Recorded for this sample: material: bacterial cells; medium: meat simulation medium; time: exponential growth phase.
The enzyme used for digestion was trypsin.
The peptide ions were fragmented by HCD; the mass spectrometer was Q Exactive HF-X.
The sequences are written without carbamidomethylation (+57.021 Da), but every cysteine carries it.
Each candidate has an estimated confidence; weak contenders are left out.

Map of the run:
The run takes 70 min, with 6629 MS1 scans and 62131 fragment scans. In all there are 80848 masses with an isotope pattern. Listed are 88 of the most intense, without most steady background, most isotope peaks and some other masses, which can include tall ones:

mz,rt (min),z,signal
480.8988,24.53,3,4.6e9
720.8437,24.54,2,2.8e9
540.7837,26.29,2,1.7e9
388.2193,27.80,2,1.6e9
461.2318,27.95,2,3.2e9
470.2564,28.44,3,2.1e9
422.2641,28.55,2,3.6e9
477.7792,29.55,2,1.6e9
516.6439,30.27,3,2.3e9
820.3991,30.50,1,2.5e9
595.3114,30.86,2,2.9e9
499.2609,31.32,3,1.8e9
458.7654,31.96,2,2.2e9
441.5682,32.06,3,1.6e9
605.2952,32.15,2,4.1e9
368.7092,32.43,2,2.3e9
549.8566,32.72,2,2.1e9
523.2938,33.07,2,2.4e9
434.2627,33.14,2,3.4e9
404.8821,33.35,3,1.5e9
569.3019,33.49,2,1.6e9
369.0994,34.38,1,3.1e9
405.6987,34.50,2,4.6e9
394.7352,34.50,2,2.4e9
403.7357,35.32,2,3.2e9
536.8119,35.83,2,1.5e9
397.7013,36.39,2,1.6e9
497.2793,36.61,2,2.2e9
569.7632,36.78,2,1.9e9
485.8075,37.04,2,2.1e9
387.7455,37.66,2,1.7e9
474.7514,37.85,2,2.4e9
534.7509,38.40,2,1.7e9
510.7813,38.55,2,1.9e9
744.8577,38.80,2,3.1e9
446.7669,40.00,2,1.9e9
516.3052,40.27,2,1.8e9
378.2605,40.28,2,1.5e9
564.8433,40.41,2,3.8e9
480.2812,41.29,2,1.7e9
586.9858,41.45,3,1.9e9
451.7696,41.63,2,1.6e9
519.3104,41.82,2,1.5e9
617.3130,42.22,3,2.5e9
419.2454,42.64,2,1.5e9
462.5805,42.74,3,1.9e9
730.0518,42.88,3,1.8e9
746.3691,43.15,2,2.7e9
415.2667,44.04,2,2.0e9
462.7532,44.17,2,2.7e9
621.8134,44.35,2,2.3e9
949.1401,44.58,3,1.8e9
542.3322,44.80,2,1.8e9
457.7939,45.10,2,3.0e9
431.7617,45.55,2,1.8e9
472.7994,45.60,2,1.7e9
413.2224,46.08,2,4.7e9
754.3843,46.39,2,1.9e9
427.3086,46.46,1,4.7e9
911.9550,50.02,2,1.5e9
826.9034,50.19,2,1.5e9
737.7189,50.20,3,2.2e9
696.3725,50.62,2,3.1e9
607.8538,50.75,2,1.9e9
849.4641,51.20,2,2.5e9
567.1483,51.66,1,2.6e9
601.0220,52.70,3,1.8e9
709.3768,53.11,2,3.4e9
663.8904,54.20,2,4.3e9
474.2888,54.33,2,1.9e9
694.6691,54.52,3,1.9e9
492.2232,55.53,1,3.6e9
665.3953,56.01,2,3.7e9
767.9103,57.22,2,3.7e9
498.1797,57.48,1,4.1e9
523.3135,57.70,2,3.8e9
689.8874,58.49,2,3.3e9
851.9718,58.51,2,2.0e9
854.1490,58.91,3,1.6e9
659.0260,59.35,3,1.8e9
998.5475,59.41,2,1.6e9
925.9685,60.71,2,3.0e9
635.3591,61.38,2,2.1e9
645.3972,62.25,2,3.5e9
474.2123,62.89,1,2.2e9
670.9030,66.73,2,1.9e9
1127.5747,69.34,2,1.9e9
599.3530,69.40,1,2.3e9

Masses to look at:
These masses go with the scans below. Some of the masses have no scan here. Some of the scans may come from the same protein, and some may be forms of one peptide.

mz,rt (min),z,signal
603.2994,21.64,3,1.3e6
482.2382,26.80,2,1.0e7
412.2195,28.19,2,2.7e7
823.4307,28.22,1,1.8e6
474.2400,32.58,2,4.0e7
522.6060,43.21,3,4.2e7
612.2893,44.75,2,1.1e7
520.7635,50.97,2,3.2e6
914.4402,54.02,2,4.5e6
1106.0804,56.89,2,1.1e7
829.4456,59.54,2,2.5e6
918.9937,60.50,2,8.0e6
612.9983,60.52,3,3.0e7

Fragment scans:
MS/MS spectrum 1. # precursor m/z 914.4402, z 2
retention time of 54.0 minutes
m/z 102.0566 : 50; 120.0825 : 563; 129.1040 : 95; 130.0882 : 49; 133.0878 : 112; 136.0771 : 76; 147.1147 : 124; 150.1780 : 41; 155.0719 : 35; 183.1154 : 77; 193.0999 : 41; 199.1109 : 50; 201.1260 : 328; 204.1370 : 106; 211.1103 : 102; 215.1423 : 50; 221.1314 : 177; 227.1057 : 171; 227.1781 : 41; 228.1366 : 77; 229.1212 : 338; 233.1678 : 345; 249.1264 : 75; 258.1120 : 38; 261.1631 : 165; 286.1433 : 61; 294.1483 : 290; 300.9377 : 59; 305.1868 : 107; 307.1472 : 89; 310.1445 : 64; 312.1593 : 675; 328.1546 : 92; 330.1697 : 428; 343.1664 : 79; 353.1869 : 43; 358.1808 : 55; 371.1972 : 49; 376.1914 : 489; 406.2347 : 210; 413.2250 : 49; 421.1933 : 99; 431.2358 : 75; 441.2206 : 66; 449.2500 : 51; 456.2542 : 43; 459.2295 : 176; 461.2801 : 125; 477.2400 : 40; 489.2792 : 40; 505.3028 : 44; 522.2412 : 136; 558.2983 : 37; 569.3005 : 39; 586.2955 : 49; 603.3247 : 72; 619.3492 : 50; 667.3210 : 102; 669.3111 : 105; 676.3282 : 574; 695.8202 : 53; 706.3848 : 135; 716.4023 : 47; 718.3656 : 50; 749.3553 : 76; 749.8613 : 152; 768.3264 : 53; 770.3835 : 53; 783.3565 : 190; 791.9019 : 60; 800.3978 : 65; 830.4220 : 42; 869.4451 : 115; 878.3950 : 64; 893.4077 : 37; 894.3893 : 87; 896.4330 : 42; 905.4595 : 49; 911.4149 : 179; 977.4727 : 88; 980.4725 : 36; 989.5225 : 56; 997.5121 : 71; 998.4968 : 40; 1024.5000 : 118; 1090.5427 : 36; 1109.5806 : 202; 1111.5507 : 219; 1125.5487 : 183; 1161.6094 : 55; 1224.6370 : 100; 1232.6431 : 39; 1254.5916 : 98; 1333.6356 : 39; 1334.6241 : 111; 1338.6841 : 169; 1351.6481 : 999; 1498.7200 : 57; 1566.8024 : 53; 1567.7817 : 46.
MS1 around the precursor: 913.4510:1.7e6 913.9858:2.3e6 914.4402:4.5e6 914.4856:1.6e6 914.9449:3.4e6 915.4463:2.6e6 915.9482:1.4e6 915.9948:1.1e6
Peptide: EVTFPETIQNFTNCK
Estimated confidence: 90%
Alternatives: -
Interpreted peaks: 147.1147 [y1+ +K], 307.1472 [y2+ +C], 421.1933 [y3+ +N], 522.2412 [y4+ +T], 669.3111 [y5+ +F], 783.3565 [y6+ +N], 911.4149 [y7+ +Q], 1024.5000 [y8+ +I], 1125.5487 [y9+ +T], 1254.5916 [y10+ +E], 1351.6481 [y11+ +P], 676.3282 [y11++], 1498.7200 [y12+ +F], 749.8613 [y12++], 229.1212 [b2+ +EV], 330.1697 [b3+ +T], 477.2400 [b4+ +F], 129.1040 [y1-H2O+], 130.0882 [y1-NH3+], 893.4077 [y7-H2O+], 894.3893 [y7-NH3+], 1333.6356 [y11-H2O+], 1334.6241 [y11-NH3+], 667.3210 [y11-H2O++], 211.1103 [b2-H2O+], 312.1593 [b3-H2O+], 459.2295 [b4-H2O+], 102.0566 [a1+], 201.1260 [a2+], 199.1109 [internal PE-CO], 215.1423 [internal TI], 221.1314 [internal TF-CO], 227.1057 [internal PE], 249.1264 [internal TF], 310.1445 [internal PET-H2O], 328.1546 [internal PET], 569.3005 [internal PETIQ], 120.0825 [F immonium]
Likely also present: FIDINLNQYSNVTTGK [z=2] - 204.1370 [y2+], 261.1631 [b2+], 305.1868 [y3+], 376.1914 [b3+], 406.2347 [y4+], 489.2792 [b4+], 505.3028 [y5+], 603.3247 [b5+], 619.3492 [y6+], 706.3848 [y7+], 716.4023 [b6+], 869.4451 [y8+], 997.5121 [y9+], 1111.5507 [y10+], 1224.6370 [y11+], 1338.6841 [y12+], 1566.8024 [y14+]

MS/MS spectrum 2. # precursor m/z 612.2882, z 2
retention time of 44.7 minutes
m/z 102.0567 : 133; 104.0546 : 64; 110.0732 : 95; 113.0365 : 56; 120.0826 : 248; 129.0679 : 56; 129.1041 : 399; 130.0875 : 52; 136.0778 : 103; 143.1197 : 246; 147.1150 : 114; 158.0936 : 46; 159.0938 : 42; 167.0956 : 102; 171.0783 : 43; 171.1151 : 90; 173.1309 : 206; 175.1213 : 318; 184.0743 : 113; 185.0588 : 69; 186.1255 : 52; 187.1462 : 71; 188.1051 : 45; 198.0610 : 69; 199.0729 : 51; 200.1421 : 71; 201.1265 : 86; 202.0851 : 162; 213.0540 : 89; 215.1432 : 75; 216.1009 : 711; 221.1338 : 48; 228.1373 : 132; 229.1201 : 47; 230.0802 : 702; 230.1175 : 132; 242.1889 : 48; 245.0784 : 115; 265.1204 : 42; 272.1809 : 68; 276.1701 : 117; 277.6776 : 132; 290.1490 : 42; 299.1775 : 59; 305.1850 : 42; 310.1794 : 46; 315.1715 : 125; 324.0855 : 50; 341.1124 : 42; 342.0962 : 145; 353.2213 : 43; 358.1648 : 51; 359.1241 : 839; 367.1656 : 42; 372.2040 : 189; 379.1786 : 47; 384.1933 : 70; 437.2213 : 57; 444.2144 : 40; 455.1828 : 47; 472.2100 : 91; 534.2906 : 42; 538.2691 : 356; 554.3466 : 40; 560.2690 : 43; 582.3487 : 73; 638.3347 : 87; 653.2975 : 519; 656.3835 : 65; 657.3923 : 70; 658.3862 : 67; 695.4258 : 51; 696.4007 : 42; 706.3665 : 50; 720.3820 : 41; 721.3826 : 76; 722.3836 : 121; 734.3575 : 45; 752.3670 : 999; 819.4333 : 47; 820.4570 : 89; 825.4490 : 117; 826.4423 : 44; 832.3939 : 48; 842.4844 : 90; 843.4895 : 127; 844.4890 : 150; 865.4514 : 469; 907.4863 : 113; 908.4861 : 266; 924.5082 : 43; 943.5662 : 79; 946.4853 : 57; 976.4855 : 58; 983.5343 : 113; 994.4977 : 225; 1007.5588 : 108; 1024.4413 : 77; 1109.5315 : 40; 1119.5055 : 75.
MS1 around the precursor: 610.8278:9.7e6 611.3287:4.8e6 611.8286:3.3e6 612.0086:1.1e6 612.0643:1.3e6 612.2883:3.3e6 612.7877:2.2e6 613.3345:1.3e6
Peptide: NDEIVDTFDR
Estimated confidence: 99%
Alternatives: -
Interpreted peaks: 175.1213 [y1+ +R], 290.1490 [y2+ +D], 437.2213 [y3+ +F], 538.2691 [y4+ +T], 653.2975 [y5+ +D], 752.3670 [y6+ +V], 865.4514 [y7+ +I], 994.4977 [y8+ +E], 1109.5315 [y9+ +D], 230.0802 [b2+ +ND], 359.1241 [b3+ +E], 472.2100 [b4+ +I], 158.0936 [y1-NH3+], 734.3575 [y6-H2O+], 976.4855 [y8-H2O+], 213.0540 [b2-NH3+], 341.1124 [b3-H2O+], 342.0962 [b3-NH3+], 455.1828 [b4-NH3+], 202.0851 [a2+], 444.2144 [a4+], 245.0784 [internal DE], 358.1648 [internal DEI], 102.0567 [E immonium], 120.0826 [F immonium]

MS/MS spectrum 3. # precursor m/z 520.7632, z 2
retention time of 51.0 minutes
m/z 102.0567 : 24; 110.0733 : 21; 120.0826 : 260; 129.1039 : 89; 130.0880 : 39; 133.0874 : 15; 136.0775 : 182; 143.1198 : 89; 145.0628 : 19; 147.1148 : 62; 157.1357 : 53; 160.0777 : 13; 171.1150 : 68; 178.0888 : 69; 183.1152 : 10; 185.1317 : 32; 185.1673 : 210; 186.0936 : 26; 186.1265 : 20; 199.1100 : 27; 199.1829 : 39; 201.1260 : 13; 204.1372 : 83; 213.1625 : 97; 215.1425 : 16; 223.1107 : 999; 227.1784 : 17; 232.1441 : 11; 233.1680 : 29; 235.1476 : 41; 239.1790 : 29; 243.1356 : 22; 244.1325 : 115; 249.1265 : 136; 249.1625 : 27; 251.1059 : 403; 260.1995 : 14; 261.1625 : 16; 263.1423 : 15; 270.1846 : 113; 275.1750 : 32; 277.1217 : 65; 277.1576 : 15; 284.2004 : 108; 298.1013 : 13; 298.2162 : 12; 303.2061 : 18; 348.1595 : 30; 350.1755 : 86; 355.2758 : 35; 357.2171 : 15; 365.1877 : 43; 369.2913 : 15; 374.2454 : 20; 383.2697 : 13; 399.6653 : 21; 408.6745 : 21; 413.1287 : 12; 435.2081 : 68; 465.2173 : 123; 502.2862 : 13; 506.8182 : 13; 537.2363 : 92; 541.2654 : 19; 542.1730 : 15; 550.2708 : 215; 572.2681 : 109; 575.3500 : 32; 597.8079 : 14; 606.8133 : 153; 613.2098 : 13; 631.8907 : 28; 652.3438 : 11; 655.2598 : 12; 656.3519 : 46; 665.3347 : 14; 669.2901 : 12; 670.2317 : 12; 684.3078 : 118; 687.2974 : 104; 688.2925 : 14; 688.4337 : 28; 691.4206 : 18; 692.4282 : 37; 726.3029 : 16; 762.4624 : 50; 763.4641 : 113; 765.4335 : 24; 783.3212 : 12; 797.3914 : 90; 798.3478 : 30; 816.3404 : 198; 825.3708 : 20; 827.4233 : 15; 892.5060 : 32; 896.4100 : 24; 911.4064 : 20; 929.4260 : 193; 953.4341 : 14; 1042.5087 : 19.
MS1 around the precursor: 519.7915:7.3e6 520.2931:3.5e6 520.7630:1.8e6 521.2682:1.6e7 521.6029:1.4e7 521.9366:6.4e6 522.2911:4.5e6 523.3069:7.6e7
Peptide: SGVLFGDW[+31.9898]K
Estimated confidence: 40%
Alternatives: -
Interpreted peaks: 147.1148 [y1+ +K], 365.1877 [y2+ +W[+31.9898]], 537.2363 [y4+ +GD], 684.3078 [y5+ +F], 797.3914 [y6+ +L], 145.0628 [b2+ +SG], 244.1325 [b3+ +V], 357.2171 [b4+ +L], 129.1039 [y1-H2O+], 130.0880 [y1-NH3+], 348.1595 [y2-NH3+], 120.0826 [F immonium]

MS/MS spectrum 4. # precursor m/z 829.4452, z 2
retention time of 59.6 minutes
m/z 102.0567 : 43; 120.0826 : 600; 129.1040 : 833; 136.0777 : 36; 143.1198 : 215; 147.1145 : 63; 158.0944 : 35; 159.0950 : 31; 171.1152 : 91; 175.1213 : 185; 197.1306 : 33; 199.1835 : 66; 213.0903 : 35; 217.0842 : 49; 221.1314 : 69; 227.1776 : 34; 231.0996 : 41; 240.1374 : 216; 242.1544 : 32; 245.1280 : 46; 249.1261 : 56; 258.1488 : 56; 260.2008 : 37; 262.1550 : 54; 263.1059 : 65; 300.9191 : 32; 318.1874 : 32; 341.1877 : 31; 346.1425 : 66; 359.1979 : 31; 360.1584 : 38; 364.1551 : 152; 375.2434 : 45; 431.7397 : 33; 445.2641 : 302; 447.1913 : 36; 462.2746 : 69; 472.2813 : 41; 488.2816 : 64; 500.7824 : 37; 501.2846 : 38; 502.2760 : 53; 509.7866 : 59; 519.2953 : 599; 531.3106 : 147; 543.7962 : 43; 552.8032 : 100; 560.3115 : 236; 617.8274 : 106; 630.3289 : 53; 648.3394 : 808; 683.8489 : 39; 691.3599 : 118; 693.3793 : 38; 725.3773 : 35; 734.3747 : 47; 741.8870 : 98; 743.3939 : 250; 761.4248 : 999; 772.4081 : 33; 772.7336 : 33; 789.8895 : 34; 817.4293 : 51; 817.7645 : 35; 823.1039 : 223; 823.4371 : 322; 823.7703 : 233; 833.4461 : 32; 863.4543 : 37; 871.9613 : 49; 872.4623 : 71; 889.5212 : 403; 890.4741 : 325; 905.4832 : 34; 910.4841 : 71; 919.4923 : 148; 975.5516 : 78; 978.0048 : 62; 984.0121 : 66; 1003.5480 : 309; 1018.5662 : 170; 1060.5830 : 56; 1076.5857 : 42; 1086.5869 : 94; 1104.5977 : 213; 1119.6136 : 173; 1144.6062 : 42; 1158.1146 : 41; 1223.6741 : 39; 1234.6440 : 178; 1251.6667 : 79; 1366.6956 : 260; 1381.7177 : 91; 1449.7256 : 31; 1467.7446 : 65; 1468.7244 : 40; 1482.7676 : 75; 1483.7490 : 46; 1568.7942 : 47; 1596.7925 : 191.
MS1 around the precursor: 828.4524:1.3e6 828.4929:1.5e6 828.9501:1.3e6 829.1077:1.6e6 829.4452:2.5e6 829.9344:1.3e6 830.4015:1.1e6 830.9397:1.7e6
Peptide: none found

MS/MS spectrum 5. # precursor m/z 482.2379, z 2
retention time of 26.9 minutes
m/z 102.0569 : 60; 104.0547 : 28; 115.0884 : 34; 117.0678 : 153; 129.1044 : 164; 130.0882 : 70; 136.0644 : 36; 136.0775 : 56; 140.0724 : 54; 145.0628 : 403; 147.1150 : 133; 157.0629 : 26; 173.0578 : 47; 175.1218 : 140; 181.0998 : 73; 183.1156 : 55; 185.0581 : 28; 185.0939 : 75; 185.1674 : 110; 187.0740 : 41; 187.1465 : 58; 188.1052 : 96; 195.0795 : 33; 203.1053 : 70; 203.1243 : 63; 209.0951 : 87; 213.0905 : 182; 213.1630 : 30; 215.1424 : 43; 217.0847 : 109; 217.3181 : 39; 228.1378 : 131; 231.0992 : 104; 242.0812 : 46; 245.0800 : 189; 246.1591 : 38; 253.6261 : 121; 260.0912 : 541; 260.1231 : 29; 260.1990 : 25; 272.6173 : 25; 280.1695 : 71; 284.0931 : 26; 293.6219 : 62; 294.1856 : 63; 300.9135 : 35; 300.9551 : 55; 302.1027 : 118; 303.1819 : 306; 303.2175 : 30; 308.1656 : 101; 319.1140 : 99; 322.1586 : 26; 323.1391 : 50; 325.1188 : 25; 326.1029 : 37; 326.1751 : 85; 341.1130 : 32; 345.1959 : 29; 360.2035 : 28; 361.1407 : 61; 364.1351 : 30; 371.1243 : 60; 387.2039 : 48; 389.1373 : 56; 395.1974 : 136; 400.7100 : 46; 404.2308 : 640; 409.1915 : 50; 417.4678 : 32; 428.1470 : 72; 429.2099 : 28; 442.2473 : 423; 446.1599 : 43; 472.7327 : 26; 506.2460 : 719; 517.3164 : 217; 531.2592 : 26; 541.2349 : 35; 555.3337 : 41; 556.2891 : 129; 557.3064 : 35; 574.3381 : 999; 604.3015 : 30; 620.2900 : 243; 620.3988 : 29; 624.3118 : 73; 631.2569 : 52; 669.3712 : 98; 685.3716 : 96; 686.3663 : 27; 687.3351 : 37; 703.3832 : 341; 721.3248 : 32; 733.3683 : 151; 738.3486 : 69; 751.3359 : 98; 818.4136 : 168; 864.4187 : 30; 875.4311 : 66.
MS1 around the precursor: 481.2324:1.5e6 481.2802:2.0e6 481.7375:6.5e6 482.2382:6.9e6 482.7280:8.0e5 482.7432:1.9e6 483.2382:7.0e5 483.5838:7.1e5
Peptide: ETLNPSM[+15.9949]R
Estimated confidence: 95%
Alternatives: -
Interpreted peaks: 175.1218 [y1+ +R], 322.1586 [y2+ +M[+15.9949]], 409.1915 [y3+ +S], 506.2460 [y4+ +P], 253.6261 [y4++], 620.2900 [y5+ +N], 733.3683 [y6+ +L], 231.0992 [b2+ +ET], 442.2473 [y4-CH4SO+], 556.2891 [y5-CH4SO+], 213.0905 [b2-H2O+], 326.1751 [b3-H2O+], 624.3118 [b6-H2O+], 102.0569 [a1+], 203.1053 [a2+], 104.0547 [M immonium]
Likely also present: SGDEGLTGAR [z=2] - 145.0628 [b2+], 246.1591 [y2+], 260.0912 [b3+], 303.1819 [y3+], 389.1373 [b4+], 404.2308 [y4+], 446.1599 [b5+], 517.3164 [y5+], 574.3381 [y6+], 703.3832 [y7+], 818.4136 [y8+], 875.4311 [y9+]

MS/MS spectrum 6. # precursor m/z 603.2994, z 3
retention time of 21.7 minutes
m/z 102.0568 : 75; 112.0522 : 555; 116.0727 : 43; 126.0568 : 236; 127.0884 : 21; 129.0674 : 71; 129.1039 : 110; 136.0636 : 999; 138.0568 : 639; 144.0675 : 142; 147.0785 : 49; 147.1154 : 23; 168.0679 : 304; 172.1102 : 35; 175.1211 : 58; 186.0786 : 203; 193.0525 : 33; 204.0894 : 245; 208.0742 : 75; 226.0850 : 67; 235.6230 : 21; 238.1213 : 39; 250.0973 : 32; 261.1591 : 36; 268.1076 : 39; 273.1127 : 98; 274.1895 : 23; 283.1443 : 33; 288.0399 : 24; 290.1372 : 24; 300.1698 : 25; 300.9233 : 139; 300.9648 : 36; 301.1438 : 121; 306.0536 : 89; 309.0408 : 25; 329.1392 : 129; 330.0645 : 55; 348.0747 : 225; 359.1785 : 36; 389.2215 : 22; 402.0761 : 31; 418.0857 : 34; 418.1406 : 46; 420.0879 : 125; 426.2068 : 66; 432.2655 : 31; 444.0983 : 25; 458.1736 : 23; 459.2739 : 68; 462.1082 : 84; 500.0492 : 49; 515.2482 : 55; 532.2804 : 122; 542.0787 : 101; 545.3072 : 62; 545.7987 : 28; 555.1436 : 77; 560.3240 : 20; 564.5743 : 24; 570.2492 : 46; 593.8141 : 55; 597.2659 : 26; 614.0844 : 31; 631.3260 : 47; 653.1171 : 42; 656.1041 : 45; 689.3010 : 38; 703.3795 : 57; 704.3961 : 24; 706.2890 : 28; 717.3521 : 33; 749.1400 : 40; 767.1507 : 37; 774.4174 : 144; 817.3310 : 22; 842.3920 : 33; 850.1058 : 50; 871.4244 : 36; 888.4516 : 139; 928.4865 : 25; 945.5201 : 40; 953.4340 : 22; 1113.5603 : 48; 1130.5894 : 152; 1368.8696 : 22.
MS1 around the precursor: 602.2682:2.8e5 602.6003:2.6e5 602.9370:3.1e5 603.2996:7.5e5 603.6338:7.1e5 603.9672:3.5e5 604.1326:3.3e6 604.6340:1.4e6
Peptide: not identified

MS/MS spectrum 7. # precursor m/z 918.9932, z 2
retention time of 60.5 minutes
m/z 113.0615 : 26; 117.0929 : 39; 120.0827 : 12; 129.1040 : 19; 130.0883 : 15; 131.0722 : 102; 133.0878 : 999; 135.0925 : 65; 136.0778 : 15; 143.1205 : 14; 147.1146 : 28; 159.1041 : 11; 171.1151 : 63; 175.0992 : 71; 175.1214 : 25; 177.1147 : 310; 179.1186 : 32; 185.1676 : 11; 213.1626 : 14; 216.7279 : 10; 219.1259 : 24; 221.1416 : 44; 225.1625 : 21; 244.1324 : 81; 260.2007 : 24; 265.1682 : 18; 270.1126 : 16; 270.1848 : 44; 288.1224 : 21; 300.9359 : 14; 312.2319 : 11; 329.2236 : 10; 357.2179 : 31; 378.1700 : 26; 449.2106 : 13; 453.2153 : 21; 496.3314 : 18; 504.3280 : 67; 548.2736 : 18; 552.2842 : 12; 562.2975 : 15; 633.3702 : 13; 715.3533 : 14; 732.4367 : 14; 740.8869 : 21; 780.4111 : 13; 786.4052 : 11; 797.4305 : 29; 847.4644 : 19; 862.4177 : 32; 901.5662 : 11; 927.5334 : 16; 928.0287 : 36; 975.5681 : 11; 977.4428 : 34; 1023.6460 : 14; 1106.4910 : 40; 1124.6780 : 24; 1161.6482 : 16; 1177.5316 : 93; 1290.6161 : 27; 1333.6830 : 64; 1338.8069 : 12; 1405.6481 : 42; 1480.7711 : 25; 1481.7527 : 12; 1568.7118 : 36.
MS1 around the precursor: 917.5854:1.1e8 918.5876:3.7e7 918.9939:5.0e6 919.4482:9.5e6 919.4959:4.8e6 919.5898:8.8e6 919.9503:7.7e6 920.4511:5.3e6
Peptide: SGVLFGDWKDVEPFLK
Estimated confidence: 99%
Alternatives: -
Interpreted peaks: 147.1146 [y1+ +K], 260.2007 [y2+ +L], 504.3280 [y4+ +PF], 633.3702 [y5+ +E], 732.4367 [y6+ +V], 847.4644 [y7+ +D], 975.5681 [y8+ +K], 1161.6482 [y9+ +W], 1333.6830 [y11+ +GD], 1480.7711 [y12+ +F], 740.8869 [y12++], 797.4305 [y13++ +L], 244.1324 [b3+ +SGV], 357.2179 [b4+ +L], 862.4177 [b8+], 129.1040 [y1-H2O+], 130.0883 [y1-NH3+], 329.2236 [a4+], 120.0827 [F immonium]

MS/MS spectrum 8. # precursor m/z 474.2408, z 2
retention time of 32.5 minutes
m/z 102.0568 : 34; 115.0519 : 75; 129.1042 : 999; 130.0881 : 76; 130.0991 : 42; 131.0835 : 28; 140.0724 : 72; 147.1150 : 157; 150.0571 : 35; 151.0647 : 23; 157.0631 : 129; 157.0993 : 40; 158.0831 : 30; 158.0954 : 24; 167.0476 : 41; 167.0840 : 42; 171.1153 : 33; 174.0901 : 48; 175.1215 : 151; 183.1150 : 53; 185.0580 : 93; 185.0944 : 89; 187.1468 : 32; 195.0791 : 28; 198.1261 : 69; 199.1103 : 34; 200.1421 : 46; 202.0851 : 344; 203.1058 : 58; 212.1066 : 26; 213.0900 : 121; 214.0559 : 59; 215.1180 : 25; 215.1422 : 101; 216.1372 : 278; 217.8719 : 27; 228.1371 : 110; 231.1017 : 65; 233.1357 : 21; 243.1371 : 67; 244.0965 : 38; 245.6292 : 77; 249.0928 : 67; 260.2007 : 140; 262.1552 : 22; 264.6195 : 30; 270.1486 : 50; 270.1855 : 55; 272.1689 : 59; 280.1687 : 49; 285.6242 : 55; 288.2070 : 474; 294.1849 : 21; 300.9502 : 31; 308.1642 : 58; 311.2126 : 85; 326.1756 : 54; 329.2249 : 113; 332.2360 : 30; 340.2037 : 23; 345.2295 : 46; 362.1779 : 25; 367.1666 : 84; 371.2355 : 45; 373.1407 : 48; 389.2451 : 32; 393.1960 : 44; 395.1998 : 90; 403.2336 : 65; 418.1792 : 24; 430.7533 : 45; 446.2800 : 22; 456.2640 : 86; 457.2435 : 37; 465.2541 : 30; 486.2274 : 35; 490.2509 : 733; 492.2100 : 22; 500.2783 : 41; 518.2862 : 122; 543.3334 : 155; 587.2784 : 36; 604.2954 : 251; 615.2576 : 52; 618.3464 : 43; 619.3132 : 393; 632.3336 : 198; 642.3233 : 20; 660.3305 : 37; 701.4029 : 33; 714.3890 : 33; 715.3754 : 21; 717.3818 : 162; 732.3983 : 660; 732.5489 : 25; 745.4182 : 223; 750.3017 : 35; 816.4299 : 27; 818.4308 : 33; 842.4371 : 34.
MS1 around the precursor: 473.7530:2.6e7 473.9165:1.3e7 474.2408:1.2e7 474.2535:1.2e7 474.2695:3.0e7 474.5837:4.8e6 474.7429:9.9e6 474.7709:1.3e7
Against scan 5, this peptide measures about 15.99 Da lighter. The peaks in common include scan 5's b2+ and y1+. Shifted by that mass, divided by the ion's charge: scan 5's y3+ to 393.1960, y4+ to 490.2509, y4++ to 245.6292, y5+ to 604.2954, y6+ to 717.3818.
Peptide: ETLNPSMR
Estimated confidence: 99%
Alternatives: -
Interpreted peaks: 175.1215 [y1+ +R], 393.1960 [y3+ +SM], 490.2509 [y4+ +P], 245.6292 [y4++], 604.2954 [y5+ +N], 717.3818 [y6+ +L], 818.4308 [y7+ +T], 231.1017 [b2+ +ET], 642.3233 [b6+], 158.0954 [y1-NH3+], 213.0900 [b2-H2O+], 326.1756 [b3-H2O+], 102.0568 [a1+], 203.1058 [a2+]
Likely also present: TM[+15.9949]IELDGTPNKGK [z=3] - 147.1150 [y1+], 249.0928 [b2+], 332.2360 [y3+], 362.1779 [b3+], 446.2800 [y4+], 543.3334 [y5+], 701.4029 [y7+], 816.4299 [y8+]

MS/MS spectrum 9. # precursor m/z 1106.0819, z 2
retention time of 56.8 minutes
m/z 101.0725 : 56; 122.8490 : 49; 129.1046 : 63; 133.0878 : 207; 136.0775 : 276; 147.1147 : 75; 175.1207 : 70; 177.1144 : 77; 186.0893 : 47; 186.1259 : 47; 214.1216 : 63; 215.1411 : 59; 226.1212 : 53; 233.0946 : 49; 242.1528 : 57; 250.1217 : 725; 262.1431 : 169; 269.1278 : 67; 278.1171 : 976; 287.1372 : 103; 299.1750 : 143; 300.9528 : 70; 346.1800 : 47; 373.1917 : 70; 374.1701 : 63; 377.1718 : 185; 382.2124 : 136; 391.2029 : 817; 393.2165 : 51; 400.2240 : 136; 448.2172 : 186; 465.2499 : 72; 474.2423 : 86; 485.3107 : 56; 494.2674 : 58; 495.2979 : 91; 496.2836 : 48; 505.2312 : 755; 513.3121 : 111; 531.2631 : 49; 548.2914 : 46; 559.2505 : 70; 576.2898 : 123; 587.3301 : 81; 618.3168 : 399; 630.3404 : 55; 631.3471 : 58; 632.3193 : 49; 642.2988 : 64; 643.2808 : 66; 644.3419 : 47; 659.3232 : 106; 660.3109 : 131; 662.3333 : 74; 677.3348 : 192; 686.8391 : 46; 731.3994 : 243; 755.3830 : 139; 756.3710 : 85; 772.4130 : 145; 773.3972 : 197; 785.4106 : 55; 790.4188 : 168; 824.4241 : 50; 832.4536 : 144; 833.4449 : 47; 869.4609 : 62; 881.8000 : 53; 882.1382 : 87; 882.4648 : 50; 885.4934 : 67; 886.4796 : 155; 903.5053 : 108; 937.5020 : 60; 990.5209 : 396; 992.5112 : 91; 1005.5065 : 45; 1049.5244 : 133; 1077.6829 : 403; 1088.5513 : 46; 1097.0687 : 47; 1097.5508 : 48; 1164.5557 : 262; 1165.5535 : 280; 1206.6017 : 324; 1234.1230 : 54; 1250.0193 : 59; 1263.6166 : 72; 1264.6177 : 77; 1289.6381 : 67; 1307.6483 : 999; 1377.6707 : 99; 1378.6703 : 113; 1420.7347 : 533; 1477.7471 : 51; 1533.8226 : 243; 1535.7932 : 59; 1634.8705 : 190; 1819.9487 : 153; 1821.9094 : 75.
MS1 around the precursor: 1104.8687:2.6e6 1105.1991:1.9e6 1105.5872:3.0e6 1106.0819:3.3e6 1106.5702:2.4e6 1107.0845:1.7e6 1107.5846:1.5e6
Peptide: NYIGQTLITTDGTTLLGADDK with an M+1 precursor
Estimated confidence: 90%
Alternatives: -
Interpreted peaks: 147.1147 [y1+ +K], 262.1431 [y2+ +D], 377.1718 [y3+ +D], 505.2312 [y5+ +GA], 618.3168 [y6+ +L], 731.3994 [y7+ +L], 832.4536 [y8+ +T], 990.5209 [y10+ +GT], 1206.6017 [y12+ +TD], 1307.6483 [y13+ +T], 1420.7347 [y14+ +I], 1533.8226 [y15+ +L], 1634.8705 [y16+ +T], 1819.9487 [y18+ +GQ], 278.1171 [b2+ +NY], 391.2029 [b3+ +I], 576.2898 [b5+ +GQ], 677.3348 [b6+ +T], 790.4188 [b7+ +L], 903.5053 [b8+ +I], 129.1046 [y1-H2O+], 1289.6381 [y13-H2O+], 373.1917 [b3-H2O+], 659.3232 [b6-H2O+], 660.3109 [b6-NH3+], 772.4130 [b7-H2O+], 773.3972 [b7-NH3+], 885.4934 [b8-H2O+], 886.4796 [b8-NH3+], 250.1217 [a2+], 548.2914 [a5+], 1097.0687 [prec-NH3++], 186.0893 [internal GQ], 215.1411 [internal TL], 242.1528 [internal LGA], 269.1278 [internal GQT-H2O], 287.1372 [internal GQT], 299.1750 [internal IGQ], 400.2240 [internal IGQT], 101.0725 [Q immonium], 136.0775 [Y immonium]

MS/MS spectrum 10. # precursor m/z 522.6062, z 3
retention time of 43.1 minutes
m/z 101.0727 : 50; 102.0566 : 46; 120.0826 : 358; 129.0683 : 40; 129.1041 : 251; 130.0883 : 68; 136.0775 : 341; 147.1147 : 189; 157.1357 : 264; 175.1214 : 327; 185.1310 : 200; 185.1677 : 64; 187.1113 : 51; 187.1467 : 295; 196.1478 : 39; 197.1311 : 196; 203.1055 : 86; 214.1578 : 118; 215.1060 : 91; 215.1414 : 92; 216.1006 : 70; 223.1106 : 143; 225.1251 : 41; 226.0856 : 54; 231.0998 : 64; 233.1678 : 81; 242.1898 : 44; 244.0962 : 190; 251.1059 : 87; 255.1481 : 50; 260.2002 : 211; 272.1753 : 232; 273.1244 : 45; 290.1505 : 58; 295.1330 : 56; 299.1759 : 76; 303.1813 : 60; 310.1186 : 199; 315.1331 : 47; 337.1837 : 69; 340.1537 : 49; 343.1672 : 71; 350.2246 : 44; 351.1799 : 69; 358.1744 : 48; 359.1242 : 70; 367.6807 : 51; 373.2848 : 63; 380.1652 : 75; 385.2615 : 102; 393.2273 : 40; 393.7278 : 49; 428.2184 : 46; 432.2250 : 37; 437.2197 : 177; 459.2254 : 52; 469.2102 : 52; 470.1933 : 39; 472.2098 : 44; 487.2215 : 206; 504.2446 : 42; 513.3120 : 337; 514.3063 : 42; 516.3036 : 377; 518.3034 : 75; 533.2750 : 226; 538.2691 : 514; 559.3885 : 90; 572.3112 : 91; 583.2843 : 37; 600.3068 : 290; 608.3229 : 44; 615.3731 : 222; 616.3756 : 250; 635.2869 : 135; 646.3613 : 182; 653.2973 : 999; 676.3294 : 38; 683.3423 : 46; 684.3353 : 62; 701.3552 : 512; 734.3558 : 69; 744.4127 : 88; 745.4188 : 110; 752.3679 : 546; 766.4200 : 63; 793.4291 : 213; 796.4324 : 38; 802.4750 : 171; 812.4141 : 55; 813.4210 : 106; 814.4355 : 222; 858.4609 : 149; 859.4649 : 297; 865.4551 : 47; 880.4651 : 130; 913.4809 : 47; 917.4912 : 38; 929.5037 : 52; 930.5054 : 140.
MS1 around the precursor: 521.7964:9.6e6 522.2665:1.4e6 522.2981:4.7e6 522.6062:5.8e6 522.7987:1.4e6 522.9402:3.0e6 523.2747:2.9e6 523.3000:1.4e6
Against scan 2, the neutral mass is about 342.23 Da heavier. Recurring here: scan 2's y1+, y2+, y3+, y4+, y5+, y6+ and y7+. Shifted by that mass: that scan's b2+ to 572.3112 (b5+ here), b3+ to 701.3552 (b6+ here), b4+ to 814.4355 (b7+ here).
Peptide: TIKNDEIVDTFDR
Estimated confidence: 99%
Alternatives: -
Interpreted peaks: 175.1214 [y1+ +R], 290.1505 [y2+ +D], 437.2197 [y3+ +F], 538.2691 [y4+ +T], 653.2973 [y5+ +D], 752.3679 [y6+ +V], 865.4551 [y7+ +I], 676.3294 [y11++], 215.1414 [b2+ +TI], 572.3112 [b5+ +KND], 701.3552 [b6+ +E], 351.1799 [b6++], 814.4355 [b7+ +I], 273.1244 [y2-NH3+], 635.2869 [y5-H2O+], 734.3558 [y6-H2O+], 367.6807 [y6-H2O++], 197.1311 [b2-H2O+], 683.3423 [b6-H2O+], 684.3353 [b6-NH3+], 796.4324 [b7-H2O+], 187.1467 [a2+], 358.1744 [internal KND], 359.1242 [internal NDE], 472.2098 [internal NDEI], 487.2215 [internal KNDE], 102.0566 [E immonium], 120.0826 [F immonium]
Likely also present: LANEVMIPR [z=2] - 185.1310 [b2+], 272.1753 [y2+], 299.1759 [b3+], 385.2615 [y3+], 428.2184 [b4+], 516.3036 [y4+], 615.3731 [y5+], 744.4127 [y6+], 858.4609 [y7+], 929.5037 [y8+]

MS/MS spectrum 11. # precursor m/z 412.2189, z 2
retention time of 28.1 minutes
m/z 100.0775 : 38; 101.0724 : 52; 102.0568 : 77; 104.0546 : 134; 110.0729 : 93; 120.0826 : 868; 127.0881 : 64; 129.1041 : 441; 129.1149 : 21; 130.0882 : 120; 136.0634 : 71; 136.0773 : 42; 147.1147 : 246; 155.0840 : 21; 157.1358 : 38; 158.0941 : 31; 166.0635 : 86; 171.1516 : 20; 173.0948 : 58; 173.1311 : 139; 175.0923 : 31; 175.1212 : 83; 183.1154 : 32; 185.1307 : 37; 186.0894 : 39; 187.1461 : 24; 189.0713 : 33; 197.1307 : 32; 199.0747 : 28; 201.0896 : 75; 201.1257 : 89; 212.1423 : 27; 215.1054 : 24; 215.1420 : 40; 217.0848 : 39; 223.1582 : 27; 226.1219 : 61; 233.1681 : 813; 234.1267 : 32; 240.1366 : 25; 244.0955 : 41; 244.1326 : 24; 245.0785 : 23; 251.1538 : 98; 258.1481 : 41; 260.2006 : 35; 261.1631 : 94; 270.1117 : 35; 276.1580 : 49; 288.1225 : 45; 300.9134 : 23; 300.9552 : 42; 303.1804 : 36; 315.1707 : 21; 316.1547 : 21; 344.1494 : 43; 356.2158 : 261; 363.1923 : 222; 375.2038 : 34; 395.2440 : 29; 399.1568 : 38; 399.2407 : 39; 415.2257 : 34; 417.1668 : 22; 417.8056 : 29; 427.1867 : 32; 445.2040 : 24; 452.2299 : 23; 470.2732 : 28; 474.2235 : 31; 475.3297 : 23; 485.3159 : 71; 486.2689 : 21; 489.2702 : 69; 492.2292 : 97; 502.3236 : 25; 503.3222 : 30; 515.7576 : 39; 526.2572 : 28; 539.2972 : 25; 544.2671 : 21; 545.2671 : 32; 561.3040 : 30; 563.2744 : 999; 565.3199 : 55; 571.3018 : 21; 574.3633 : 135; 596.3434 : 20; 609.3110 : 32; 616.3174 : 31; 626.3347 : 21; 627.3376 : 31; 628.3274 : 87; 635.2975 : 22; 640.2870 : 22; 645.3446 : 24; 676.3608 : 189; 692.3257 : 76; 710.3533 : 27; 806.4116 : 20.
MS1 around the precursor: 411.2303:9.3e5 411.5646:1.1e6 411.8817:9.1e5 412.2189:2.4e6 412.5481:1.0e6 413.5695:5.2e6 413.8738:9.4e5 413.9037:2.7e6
Peptide: FIAESEK
Estimated confidence: 99%
Alternatives: -
Interpreted peaks: 147.1147 [y1+ +K], 276.1580 [y2+ +E], 363.1923 [y3+ +S], 563.2744 [y5+ +AE], 676.3608 [y6+ +I], 261.1631 [b2+ +FI], 129.1041 [y1-H2O+], 130.0882 [y1-NH3+], 258.1481 [y2-H2O+], 474.2235 [y4-H2O+], 545.2671 [y5-H2O+], 233.1681 [a2+], 157.1358 [internal IA-CO], 173.0948 [internal AE-CO], 185.1307 [internal IA], 199.0747 [internal ES-H2O], 201.0896 [internal AE], 217.0848 [internal ES], 270.1117 [internal AES-H2O], 288.1225 [internal AES], 417.1668 [internal AESE], 102.0568 [E immonium], 120.0826 [F immonium]

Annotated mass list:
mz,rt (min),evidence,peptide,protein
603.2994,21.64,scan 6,no label,-
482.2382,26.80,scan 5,ETLNPSM[+15.9949]R,cshB
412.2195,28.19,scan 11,FIAESEK,dapD
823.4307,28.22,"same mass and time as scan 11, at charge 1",FIAESEK,dapD
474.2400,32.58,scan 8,ETLNPSMR,cshB
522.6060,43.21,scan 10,TIKNDEIVDTFDR,cshB
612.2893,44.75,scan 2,NDEIVDTFDR,cshB
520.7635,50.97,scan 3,SGVLFGDW[+31.9898]K (only a guess),"dapD, if the peptide is right"
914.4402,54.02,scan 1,EVTFPETIQNFTNCK,dapD
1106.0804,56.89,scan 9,NYIGQTLITTDGTTLLGADDK with an M+1 precursor,pepT
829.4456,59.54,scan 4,no label,-
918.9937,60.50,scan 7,SGVLFGDWKDVEPFLK,dapD
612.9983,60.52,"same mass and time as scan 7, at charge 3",SGVLFGDWKDVEPFLK,dapD

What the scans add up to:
- Scans 1, 7 and 11: 3 peptides of 2,3,4,5-tetrahydropyridine-2,6-dicarboxylate N-acetyltransferase (dapD, A0AAW9JUV0). These scans cover residues 9-15 and 29-59 of its 233 residues. Scan 3 may belong here too.
- Scans 2, 5, 8 and 10: 3 peptides of DEAD-box ATP-dependent RNA helicase CshB (cshB, A0AAW9K4T5). These scans cover residues 370-382 and 394-401 of its 449 residues.